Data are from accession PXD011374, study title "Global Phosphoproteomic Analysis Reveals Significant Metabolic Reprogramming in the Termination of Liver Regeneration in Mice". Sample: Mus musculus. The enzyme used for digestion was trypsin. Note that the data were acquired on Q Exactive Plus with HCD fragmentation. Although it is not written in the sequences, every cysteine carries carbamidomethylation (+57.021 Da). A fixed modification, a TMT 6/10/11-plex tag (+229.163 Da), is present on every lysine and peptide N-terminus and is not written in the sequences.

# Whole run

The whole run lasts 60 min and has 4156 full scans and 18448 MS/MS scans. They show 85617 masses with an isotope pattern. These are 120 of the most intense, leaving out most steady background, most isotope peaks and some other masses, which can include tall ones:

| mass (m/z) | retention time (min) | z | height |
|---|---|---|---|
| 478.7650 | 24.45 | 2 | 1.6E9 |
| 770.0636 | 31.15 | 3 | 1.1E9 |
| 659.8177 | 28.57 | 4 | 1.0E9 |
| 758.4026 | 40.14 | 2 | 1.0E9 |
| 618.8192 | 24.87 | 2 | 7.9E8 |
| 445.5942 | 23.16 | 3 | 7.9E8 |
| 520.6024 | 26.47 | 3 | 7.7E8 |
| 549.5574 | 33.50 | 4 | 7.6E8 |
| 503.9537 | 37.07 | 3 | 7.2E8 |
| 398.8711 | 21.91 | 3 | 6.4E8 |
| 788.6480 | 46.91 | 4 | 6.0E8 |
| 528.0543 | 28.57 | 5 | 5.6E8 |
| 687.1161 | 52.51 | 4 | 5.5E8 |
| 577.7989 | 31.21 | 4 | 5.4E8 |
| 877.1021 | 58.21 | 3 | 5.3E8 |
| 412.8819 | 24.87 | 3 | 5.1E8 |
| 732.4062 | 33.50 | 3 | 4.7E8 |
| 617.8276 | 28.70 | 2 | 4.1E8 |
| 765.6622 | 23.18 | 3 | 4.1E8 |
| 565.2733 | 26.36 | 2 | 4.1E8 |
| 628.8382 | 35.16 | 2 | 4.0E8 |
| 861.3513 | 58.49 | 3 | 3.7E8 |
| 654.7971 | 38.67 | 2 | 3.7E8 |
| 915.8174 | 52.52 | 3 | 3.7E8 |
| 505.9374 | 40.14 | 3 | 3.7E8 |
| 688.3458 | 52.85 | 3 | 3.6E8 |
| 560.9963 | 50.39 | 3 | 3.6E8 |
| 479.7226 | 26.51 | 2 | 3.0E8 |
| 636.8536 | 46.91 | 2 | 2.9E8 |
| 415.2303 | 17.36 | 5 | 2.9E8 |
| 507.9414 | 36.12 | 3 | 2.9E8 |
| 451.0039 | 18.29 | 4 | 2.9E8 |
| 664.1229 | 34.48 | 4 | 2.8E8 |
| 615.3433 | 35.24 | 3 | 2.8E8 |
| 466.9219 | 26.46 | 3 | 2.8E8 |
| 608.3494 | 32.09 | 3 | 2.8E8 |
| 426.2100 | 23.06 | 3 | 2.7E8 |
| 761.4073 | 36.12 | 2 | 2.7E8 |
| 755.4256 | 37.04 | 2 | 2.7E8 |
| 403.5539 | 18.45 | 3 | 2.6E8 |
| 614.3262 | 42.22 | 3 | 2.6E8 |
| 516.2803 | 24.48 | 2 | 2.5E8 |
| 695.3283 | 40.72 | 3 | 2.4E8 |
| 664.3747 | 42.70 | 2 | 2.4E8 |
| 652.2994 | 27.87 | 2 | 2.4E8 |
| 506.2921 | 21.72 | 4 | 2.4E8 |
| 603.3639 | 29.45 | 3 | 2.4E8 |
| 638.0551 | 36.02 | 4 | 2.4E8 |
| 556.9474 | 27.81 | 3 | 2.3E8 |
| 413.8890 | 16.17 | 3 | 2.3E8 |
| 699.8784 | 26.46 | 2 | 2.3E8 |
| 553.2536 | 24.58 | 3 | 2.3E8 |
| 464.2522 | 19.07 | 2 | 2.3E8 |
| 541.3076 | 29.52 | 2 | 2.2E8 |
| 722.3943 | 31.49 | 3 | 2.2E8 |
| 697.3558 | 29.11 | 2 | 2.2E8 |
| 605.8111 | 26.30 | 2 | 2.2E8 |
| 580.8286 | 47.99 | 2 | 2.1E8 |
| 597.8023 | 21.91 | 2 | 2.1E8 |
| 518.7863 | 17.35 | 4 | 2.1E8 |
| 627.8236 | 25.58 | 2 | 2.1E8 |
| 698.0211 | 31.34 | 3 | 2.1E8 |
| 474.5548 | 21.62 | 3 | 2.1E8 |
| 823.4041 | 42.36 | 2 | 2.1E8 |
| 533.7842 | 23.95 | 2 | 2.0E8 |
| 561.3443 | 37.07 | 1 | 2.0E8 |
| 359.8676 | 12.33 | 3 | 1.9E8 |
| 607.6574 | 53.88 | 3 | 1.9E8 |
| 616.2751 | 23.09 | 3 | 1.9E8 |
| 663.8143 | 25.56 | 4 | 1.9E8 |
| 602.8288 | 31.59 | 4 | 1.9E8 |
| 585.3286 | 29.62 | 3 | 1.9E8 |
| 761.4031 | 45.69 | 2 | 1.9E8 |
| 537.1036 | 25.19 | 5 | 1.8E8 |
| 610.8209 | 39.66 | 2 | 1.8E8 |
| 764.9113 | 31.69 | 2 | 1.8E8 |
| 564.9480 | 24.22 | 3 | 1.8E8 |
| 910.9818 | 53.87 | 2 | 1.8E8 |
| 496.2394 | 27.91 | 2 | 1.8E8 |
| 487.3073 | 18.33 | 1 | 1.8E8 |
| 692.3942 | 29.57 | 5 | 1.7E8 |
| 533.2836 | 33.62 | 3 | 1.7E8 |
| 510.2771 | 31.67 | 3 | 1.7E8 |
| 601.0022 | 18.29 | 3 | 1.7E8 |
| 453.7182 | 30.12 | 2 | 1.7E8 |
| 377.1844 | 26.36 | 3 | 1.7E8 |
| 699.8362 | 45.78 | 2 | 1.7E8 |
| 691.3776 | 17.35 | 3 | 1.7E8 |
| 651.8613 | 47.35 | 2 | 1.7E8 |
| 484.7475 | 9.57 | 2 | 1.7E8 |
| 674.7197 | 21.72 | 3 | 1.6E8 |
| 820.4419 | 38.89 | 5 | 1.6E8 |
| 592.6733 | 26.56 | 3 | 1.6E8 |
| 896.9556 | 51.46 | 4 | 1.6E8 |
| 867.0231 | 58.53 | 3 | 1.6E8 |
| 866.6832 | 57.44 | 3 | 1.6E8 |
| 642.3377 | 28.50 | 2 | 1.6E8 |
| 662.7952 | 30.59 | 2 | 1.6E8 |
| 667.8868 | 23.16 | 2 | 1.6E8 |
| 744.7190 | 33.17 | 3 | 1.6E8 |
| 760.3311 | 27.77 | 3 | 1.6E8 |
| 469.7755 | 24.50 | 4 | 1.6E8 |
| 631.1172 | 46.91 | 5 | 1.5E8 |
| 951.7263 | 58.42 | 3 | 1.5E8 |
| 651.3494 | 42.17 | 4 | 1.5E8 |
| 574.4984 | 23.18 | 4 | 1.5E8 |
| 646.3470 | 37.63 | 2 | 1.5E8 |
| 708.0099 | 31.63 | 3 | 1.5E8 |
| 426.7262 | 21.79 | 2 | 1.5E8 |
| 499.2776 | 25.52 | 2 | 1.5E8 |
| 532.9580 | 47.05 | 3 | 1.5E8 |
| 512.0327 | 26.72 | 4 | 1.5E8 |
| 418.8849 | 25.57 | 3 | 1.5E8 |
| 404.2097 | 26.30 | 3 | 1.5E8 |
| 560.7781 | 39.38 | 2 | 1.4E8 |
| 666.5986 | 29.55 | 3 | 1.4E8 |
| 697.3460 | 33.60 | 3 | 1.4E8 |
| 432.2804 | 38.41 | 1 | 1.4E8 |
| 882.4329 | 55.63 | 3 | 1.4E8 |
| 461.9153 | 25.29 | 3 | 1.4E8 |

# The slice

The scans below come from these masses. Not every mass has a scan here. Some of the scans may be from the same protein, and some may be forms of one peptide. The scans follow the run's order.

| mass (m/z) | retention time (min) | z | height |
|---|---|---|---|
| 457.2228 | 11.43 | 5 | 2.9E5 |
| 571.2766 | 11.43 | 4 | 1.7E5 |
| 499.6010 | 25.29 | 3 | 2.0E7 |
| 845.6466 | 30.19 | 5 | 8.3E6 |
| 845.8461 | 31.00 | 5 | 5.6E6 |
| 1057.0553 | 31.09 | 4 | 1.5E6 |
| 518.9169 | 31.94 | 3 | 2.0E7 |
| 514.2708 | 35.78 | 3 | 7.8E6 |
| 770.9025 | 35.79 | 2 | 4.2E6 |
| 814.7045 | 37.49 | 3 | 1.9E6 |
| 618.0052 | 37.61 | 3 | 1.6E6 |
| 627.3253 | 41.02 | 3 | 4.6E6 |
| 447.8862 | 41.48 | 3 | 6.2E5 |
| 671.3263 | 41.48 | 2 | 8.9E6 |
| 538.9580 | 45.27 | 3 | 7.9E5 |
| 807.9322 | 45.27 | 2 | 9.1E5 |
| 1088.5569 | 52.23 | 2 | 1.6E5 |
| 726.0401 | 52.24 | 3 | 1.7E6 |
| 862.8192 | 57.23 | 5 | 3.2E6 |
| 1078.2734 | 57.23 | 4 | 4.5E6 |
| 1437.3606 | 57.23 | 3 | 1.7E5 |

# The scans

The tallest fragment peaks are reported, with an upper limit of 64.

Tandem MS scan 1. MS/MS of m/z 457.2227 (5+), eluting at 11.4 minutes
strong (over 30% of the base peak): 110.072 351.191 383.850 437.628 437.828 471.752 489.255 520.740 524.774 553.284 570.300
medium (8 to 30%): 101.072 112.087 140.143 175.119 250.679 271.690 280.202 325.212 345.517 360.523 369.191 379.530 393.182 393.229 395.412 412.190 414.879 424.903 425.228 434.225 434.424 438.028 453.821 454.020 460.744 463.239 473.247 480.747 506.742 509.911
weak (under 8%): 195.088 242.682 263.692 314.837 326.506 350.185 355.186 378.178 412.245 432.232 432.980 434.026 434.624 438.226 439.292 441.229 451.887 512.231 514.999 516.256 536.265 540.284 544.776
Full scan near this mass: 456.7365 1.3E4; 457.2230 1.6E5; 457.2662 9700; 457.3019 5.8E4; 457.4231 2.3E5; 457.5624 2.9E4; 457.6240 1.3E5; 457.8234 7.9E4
Interpretation: RRDS(ph)SEHGAGGHRPGGPSR
Certainty: 60%
Close rivals: RRDSS(ph)EHGAGGHRPGGPSR [40%]
The fragments leave the site open.
Ions assigned under the best match:
y1 175.119
y5 473.247
y6 570.300
y8^2 432.232
y9^2 460.744
y10^2 489.255
y10^3 326.506
y11^2 524.774
y11^3 350.185
y12^2 553.284
y12^3 369.191
y13^3 414.879
b2^2 271.690
b6^2 520.740
b7^3 393.182
b8^3 412.190
y10-17^2 480.747
y11-17^2 516.256
y12-17^2 544.776
b6-98^2 471.752
b6-17^2 512.231
b7-98^2 540.284
prec-98^5 437.628
prec-17^5 453.821
internal HG 195.088
internal GHR 351.191
immonium H 110.072
immonium R-17 112.087
prec-98^5 M+1 437.828
prec-98^5 M+2 438.028
prec-98^5 M+3 438.226
prec-17^5 M+1 454.020

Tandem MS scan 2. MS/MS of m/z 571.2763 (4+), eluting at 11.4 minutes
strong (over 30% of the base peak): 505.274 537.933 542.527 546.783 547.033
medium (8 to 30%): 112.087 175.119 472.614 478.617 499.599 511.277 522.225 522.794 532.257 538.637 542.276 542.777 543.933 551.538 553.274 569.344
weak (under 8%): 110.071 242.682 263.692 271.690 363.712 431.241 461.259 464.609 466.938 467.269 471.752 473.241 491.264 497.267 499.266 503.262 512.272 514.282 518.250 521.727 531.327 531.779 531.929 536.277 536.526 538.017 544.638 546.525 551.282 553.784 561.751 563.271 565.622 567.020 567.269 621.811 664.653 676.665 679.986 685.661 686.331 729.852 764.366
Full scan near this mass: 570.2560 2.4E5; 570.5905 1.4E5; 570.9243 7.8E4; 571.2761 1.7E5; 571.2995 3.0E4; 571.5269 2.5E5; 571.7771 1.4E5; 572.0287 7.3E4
Interpretation: RRDS(ph)SEHGAGGHRPGGPSR
Certainty: 65%
Close rivals: RRDSS(ph)EHGAGGHRPGGPSR [25%]
The fragments leave the site open.
Ions assigned under the best match:
y1 175.119
y5 473.241
y12^2 553.274
y13^2 621.811
y14^2 686.331
y15^2 729.852
b2^2 271.690
y16-98^2 764.366
b4-98^2 363.712
b6-98^2 471.752
prec-98^4 546.783
prec-17^4 567.020
immonium H 110.071
immonium R-17 112.087
prec-98^4 M+1 547.033
prec-17^4 M+1 567.269

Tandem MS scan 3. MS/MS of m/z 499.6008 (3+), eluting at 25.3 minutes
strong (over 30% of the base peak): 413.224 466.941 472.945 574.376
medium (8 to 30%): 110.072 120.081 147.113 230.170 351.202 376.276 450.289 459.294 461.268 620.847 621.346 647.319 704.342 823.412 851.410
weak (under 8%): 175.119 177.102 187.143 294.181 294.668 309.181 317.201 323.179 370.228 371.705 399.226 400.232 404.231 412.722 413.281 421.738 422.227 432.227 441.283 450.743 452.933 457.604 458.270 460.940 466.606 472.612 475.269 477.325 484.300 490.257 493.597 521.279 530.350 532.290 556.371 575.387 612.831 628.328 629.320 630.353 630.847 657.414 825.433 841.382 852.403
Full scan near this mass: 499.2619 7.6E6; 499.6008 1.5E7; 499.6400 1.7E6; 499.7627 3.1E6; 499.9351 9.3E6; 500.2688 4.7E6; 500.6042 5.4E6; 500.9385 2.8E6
Interpretation: SDRGPT(ph)PTK
Certainty: 99%
Ions assigned:
y1 376.276
y2 477.325
y3 574.376
b1 317.201
b2 432.227
b3^2 294.668
b4^2 323.179
b5^2 371.705
y3-18 556.371
y4-98 657.414
y7-98^2 484.300
b4-17 628.328
b6-98 825.433
b6-98^2 413.224
a2 404.231
prec-98^3 466.941
prec-18^3 493.597
whole tag 230.170

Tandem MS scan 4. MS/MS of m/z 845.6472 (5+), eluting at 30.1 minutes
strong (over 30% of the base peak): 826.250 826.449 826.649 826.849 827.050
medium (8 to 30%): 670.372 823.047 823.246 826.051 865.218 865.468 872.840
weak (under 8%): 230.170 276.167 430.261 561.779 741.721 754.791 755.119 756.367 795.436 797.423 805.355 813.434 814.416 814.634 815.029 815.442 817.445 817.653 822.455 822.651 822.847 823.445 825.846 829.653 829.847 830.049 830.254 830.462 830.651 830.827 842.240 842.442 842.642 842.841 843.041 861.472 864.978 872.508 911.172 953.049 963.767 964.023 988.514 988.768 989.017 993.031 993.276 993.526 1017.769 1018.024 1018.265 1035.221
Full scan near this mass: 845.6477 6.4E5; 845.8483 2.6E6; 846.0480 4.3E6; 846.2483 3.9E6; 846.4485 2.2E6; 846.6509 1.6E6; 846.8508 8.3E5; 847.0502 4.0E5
Interpretation: SNAVS(ph)PTRNEENGAPEKPVEKPHEKPETR
Certainty: 75%
Close rivals: S(ph)NAVSPTRNEENGAPEKPVEKPHEKPETR [15%]
The fragments leave the site open.
Ions assigned under the best match:
y2 276.167
y5^2 430.261
y12^2 953.049
y13^3 754.791
y17^3 872.840
b8^2 561.779
b5-98 670.372
prec-98^5 826.051
prec-17^5 842.240
whole tag 230.170
y13^3 M+1 755.119
prec-98^5 M+1 826.250
prec-98^5 M+2 826.449
prec-98^5 M+3 826.649
prec-17^5 M+1 842.442
prec-17^5 M+2 842.642
prec-17^5 M+3 842.841

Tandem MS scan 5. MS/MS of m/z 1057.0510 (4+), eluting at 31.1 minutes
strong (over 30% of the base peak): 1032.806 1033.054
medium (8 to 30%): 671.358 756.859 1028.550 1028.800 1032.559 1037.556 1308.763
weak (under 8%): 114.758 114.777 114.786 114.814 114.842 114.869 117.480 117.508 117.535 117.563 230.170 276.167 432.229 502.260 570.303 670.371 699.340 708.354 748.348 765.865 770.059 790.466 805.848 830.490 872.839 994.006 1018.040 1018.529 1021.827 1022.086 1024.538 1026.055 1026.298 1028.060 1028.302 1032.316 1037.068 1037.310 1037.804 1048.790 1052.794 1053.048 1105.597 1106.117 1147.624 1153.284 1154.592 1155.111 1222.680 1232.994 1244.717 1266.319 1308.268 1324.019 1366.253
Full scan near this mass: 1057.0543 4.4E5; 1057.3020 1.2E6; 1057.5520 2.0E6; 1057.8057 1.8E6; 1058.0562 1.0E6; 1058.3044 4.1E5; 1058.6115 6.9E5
Interpretation: SN(deam)AVS(ph)PTRNEENGAPEKPVEKPHEKPETR
Certainty: 65%
Close rivals: SNAVS(ph)PTRN(deam)EENGAPEKPVEKPHEKPETR [5%]
Ions assigned under the best match:
y2 276.167
y4 502.260
y8 1222.680
y9^2 790.466
y15^2 1244.717
y17^2 1308.763
y17^3 872.839
b2 432.229
b11^2 748.348
b5-98 671.358
b9-98^2 570.303
b11-98^2 699.340
prec-98^4 1032.559
prec-17^4 1052.794
whole tag 230.170
prec-98^4 M+1 1032.806
prec-98^4 M+2 1033.054
prec-17^4 M+1 1053.048

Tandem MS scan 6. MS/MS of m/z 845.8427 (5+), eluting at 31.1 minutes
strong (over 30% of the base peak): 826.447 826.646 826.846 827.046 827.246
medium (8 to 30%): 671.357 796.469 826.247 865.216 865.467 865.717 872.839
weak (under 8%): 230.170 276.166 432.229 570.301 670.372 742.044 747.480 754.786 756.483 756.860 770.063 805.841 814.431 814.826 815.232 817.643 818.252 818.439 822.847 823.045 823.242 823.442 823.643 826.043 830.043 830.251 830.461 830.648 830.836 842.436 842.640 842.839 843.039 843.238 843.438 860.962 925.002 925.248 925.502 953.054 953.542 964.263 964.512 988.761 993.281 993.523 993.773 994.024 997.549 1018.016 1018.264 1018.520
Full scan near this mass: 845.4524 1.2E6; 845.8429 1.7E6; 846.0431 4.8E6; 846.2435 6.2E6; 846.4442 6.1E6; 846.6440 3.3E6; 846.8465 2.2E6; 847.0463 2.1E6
Interpretation: S(ph)N(deam)AVSPTRNEENGAPEKPVEKPHEKPETR
Certainty: 15%
Close rivals: SNAVS(ph)PTRNEENGAPEKPVEKPHEKPETR isolated at M+1 [15%]; S(ph)NAVSPTRNEEN(deam)GAPEKPVEKPHEKPETR [10%]; SNAVSPT(ph)RNEENGAPEKPVEKPHEKPETR isolated at M+1 [5%]
Ions assigned under the best match:
y2 276.166
y12^2 953.054
y13^3 754.786
y17^3 872.839
b5-98 671.357
b9-98^2 570.301
prec-98^5 826.247
prec-17^5 842.436
whole tag 230.170
prec-98^5 M+1 826.447
prec-98^5 M+2 826.646
prec-98^5 M+3 826.846
prec-17^5 M+1 842.640
prec-17^5 M+2 842.839
prec-17^5 M+3 843.039

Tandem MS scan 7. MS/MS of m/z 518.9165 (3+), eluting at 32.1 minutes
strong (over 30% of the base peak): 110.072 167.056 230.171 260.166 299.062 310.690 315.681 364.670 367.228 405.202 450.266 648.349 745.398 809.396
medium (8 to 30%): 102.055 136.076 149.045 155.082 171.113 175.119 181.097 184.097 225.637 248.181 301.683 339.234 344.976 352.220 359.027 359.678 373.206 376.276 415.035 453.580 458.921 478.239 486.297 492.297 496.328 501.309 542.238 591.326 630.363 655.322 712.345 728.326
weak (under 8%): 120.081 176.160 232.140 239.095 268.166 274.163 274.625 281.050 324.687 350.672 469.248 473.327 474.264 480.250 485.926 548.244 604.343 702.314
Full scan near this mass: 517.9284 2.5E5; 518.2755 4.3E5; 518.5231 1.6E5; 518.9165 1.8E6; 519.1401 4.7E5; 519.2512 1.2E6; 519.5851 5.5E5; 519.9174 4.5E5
Interpretation: none found

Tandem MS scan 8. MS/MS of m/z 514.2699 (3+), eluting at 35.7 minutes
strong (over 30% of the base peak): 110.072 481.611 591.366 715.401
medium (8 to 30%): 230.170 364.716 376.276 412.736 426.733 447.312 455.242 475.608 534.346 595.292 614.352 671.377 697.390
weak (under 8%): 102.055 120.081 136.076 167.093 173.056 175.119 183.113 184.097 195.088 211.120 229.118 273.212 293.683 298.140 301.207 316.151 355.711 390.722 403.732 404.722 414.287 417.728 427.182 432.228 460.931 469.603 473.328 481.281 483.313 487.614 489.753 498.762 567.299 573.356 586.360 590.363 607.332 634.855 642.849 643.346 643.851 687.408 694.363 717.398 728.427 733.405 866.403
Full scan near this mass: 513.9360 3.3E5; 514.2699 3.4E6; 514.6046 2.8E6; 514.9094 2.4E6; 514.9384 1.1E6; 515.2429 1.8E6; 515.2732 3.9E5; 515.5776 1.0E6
Interpretation: ALS(ph)MTHGSAK
Certainty: 98%
Ions assigned:
y1 376.276
y2 447.312
y3 534.346
y4 591.366
y5 728.427
y5^2 364.716
b1 301.207
b2 414.287
y4-18 573.356
y5-18^2 355.711
b3-98 483.313
b4-98 614.352
b5-98 715.401
b6-98^2 426.733
b7-98^2 455.242
b8-98^2 498.762
a1 273.212
prec-98^3 481.611
internal HG-28 167.093
internal HG 195.088
immonium H 110.072
whole tag 230.170

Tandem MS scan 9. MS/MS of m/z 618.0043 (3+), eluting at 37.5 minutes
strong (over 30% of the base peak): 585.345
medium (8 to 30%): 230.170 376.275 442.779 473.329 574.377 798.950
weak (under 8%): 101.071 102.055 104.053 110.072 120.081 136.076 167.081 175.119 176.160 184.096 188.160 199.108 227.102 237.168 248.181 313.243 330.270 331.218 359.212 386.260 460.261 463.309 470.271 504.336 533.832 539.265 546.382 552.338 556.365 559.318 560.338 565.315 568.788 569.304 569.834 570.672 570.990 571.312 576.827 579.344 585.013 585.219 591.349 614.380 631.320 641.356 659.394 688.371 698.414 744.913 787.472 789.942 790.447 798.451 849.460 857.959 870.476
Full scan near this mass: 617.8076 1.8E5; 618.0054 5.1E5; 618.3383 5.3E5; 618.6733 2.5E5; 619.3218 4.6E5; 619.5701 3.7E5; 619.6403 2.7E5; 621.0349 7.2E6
Interpretation: ETVELS(ph)PTGRPK
Certainty: 98%
Ions assigned:
y1 376.275
y2 473.329
y2^2 237.168
y6^2 442.779
b1 359.212
b2 460.261
b4 688.371
y8-98^2 533.832
y11-98^2 698.414
b6-98 870.476
b10-98^2 641.356
a1 331.218
prec-98^3 585.345
internal PT 199.108
immonium E 102.055
whole tag 230.170

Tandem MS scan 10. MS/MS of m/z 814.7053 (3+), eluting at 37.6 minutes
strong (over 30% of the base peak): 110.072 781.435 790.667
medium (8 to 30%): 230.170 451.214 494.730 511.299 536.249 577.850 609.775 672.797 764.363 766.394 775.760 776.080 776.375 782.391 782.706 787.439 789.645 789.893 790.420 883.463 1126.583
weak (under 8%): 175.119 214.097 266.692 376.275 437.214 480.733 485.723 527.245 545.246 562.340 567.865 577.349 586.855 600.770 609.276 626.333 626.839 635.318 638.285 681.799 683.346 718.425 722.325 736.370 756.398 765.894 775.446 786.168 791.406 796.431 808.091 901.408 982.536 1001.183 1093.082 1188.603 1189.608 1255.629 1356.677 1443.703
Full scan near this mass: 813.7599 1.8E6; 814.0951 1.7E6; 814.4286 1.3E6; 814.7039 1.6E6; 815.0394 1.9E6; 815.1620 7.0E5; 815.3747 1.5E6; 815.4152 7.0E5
Interpretation: SSSGSEHSTEGSVSLGDGPLS(ph)R
Certainty: 99%
Ions assigned:
y1 175.119
y5 609.276
b5 635.318
b6 764.363
b7^2 451.214
b8^2 494.730
b10^2 609.775
b11^2 638.285
b12^2 681.799
y5-98 511.299
y7-98 683.346
y8-98 796.431
y9-98 883.463
y10-98 982.536
y12-98 1126.583
y13-98 1255.629
y14-98 1356.677
y15-98 1443.703
b8-18^2 485.723
b9-18^2 536.249
b10-18^2 600.770
b12-18^2 672.797
b13-18^2 722.325
a6 736.370
immonium H 110.072
whole tag 230.170

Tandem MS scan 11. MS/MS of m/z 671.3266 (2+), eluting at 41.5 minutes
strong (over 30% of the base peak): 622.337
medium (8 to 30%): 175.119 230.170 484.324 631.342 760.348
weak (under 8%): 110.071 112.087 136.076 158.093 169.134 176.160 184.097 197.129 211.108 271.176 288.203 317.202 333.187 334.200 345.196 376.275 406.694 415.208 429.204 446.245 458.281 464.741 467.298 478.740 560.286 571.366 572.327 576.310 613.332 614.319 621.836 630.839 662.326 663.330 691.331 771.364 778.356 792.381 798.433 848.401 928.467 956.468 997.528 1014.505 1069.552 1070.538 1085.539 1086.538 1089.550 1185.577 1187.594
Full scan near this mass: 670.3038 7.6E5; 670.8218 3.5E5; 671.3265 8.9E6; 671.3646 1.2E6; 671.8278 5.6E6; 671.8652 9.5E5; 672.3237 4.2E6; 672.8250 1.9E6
Interpretation: SENMS(ph)PVLR
Certainty: 99%
Ions assigned:
y1 175.119
y2 288.203
y4 484.324
b1 317.202
b2 446.245
b3 560.286
b4 691.331
y1-17 158.093
y2-17 271.176
y4-17 467.298
y7-98 798.433
b5-98 760.348
b7-98 956.468
b8-98 1069.552
a4 663.330
prec-98^2 622.337
prec-18^2 662.326
internal PV-28 169.134
internal PV 197.129
immonium R-17 112.087
whole tag 230.170

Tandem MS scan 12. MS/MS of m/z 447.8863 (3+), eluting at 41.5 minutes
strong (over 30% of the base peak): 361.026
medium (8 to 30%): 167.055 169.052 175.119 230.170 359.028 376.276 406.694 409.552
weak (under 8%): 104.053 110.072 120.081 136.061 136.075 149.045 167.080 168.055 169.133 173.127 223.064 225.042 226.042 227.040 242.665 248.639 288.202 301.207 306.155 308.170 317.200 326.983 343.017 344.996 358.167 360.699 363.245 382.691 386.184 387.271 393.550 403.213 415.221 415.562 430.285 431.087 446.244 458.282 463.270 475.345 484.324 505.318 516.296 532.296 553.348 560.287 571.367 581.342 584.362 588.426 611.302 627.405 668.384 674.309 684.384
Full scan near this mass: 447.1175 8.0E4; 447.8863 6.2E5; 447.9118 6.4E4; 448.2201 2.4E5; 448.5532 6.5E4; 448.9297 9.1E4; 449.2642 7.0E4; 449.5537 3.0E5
Same neutral mass as scan 11, at another charge and at about the same time. Shared peaks include that scan's b1, b2, b3, y1, y2 and y4.
Interpretation: SENMS(ph)PVLR
Certainty: 99%
Ions assigned:
y1 175.119
y2 288.202
y3 387.271
y4 484.324
y4^2 242.665
b1 317.200
b2 446.244
b3 560.287
y5-98 553.348
y6-98 684.384
a3 532.296
immonium M 104.053
whole tag 230.170

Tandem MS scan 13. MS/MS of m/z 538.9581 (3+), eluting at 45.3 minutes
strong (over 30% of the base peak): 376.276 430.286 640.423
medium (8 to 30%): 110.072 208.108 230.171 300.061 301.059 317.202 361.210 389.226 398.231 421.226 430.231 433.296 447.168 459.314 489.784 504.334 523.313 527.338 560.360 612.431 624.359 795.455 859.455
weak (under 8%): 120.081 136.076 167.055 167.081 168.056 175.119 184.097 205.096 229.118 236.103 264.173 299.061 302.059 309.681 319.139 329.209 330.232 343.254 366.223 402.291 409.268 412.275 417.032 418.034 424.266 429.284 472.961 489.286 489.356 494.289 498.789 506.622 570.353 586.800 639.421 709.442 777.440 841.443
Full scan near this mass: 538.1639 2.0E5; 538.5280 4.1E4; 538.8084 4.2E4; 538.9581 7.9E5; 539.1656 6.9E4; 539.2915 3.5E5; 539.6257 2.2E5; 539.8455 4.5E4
Interpretation: SLPLSS(ph)PTM(ox)K
Certainty: 85%
Close rivals: SLPLS(ph)SPTM(ox)K [10%]
The fragments leave the site open.
Ions assigned under the best match:
y1 376.276
y2 523.313
y3 624.359
y4^2 361.210
b1 317.202
b2 430.286
b3 527.338
b4 640.423
y2-64 459.314
y3-64 560.360
y4-64^2 329.209
b2-18 412.275
b5-18 709.442
a2 402.291
a4 612.431
whole tag 230.171

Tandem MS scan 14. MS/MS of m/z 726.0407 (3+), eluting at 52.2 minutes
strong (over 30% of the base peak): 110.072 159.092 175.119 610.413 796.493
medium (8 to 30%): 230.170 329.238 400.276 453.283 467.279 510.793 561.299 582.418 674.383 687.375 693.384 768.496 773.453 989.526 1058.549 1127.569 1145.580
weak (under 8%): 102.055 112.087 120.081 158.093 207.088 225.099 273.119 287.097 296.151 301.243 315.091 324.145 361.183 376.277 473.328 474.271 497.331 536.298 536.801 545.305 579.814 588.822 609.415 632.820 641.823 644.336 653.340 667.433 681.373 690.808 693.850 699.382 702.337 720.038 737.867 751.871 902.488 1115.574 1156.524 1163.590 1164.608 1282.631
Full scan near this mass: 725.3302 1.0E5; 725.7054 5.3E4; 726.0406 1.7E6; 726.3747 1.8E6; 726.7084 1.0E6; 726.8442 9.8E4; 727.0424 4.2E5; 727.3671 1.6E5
Interpretation: VAPLWHSS(ph)SEVLSLADR
Certainty: 98%
Ions assigned:
y1 175.119
y3 361.183
y4 474.271
y5 561.299
y6 674.383
y7 773.453
y8 902.488
y9 989.526
y10 1156.524
y12^2 690.808
b1 329.238
b2 400.276
b3 497.331
b4 610.413
b5 796.493
b6^2 467.279
b7^2 510.793
b10^2 702.337
b11^2 751.871
y1-17 158.093
y2-17 273.119
y10-98 1058.549
y11-98 1145.580
y12-98 1282.631
y12-98^2 641.823
b8-98^2 545.305
b9-98^2 588.822
b10-98^2 653.340
a1 301.243
a4 582.418
a5 768.496
prec-98^3 693.384
prec-18^3 720.038
internal HS-18 207.088
internal HS 225.099
internal WH-28 296.151
internal WH 324.145
immonium E 102.055
immonium H 110.072
immonium R-17 112.087
immonium W 159.092
whole tag 230.170

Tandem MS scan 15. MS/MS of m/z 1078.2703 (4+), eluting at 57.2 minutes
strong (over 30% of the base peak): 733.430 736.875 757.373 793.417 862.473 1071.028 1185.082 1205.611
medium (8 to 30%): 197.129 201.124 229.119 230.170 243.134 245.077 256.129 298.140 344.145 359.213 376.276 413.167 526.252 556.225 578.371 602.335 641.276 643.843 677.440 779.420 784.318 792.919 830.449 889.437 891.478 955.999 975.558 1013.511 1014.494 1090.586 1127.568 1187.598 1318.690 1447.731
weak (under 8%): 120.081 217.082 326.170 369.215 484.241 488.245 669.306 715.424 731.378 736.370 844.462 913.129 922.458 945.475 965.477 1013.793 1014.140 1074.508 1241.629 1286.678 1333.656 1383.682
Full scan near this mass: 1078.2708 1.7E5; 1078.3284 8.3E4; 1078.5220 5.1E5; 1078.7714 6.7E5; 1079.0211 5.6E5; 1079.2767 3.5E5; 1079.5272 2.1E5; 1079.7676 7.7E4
Interpretation: EPWDGKDGELPVEDDIDLS(ph)DVELDDLEKDEL
Certainty: 99%
Ions assigned:
y4 733.430
y5 862.473
y6 975.558
y7 1090.586
y8 1205.611
y9 1318.690
y10 1447.731
b1 359.213
b4 757.373
b7 1286.678
b7^2 643.843
b9^2 736.875
b10^2 793.417
b12^2 891.478
b13^2 955.999
b14^2 1013.511
b15^2 1071.028
b16^2 1127.568
b17^2 1185.082
b18^2 1241.629
y2-18 243.134
y4-18 715.424
y5-18 844.462
y8-18 1187.598
b20-98^2 1333.656
internal PV 197.129
internal VE-28 201.124
internal ED-28 217.082
internal VE 229.119
internal ED 245.077
internal PVE 326.170
internal VED 344.145
internal PVEDD 556.225
internal EKD 602.335
internal PVEDDI 669.306
internal EKDE 731.378
whole tag 230.170

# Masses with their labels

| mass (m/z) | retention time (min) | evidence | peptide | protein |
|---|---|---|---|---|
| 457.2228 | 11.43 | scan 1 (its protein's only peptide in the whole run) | RRDS(ph)SEHGAGGHRPGGPSR (site uncertain) | Dvl2 (rests on one peptide) |
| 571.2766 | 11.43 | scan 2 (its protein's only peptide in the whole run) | RRDS(ph)SEHGAGGHRPGGPSR (site uncertain) | Dvl2 (rests on one peptide) |
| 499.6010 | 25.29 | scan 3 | SDRGPT(ph)PTK | Sipa1l1 |
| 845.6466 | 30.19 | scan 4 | SNAVS(ph)PTRNEENGAPEKPVEKPHEKPETR (site uncertain) | Larp4 |
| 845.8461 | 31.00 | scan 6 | S(ph)N(deam)AVSPTRNEENGAPEKPVEKPHEKPETR (only a guess) | Larp4, if the peptide is right |
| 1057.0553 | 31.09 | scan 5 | SN(deam)AVS(ph)PTRNEENGAPEKPVEKPHEKPETR (uncertain) | Larp4, if the peptide is right |
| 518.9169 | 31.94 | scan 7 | unassigned | - |
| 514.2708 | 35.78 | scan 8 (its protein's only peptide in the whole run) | ALS(ph)MTHGSAK | Slc20a2 (rests on one peptide) |
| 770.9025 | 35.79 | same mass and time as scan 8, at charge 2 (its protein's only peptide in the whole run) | ALS(ph)MTHGSAK | Slc20a2 (rests on one peptide) |
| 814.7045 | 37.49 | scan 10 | SSSGSEHSTEGSVSLGDGPLS(ph)R | Larp4 |
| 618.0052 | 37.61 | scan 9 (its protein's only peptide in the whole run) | ETVELS(ph)PTGRPK | Hells (rests on one peptide) |
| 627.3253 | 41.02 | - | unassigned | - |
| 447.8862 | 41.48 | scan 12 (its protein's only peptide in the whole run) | SENMS(ph)PVLR | Fadd (rests on one peptide) |
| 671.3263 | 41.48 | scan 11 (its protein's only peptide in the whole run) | SENMS(ph)PVLR | Fadd (rests on one peptide) |
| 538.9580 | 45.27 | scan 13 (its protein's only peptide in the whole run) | SLPLSS(ph)PTM(ox)K (site uncertain) | Ankhd1 (rests on one peptide) |
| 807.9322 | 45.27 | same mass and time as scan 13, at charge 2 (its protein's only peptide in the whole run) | SLPLSS(ph)PTM(ox)K (site uncertain) | Ankhd1 (rests on one peptide) |
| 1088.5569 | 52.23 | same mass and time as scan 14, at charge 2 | VAPLWHSS(ph)SEVLSLADR | Sipa1l1 |
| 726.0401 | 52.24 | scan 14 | VAPLWHSS(ph)SEVLSLADR | Sipa1l1 |
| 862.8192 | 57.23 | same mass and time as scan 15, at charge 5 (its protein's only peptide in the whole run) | EPWDGKDGELPVEDDIDLS(ph)DVELDDLEKDEL | Pdia6 (rests on one peptide) |
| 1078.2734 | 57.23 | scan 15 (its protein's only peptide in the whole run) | EPWDGKDGELPVEDDIDLS(ph)DVELDDLEKDEL | Pdia6 (rests on one peptide) |
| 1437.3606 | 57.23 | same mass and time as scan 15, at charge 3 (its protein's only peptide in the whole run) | EPWDGKDGELPVEDDIDLS(ph)DVELDDLEKDEL | Pdia6 (rests on one peptide) |

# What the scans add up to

- Scans 3 and 14: 2 peptides of Signal-induced proliferation-associated 1-like protein 1 (Sipa1l1, Q8C0T5). These scans cover residues 234-242 and 1338-1354 of its 1782 residues.
- Scans 4 and 10: 2 peptides of La-related protein 4 (Larp4, Q8BWW4). These scans cover residues 376-397 and 638-666 of its 719 residues. Scans 5 and 6 may belong here too.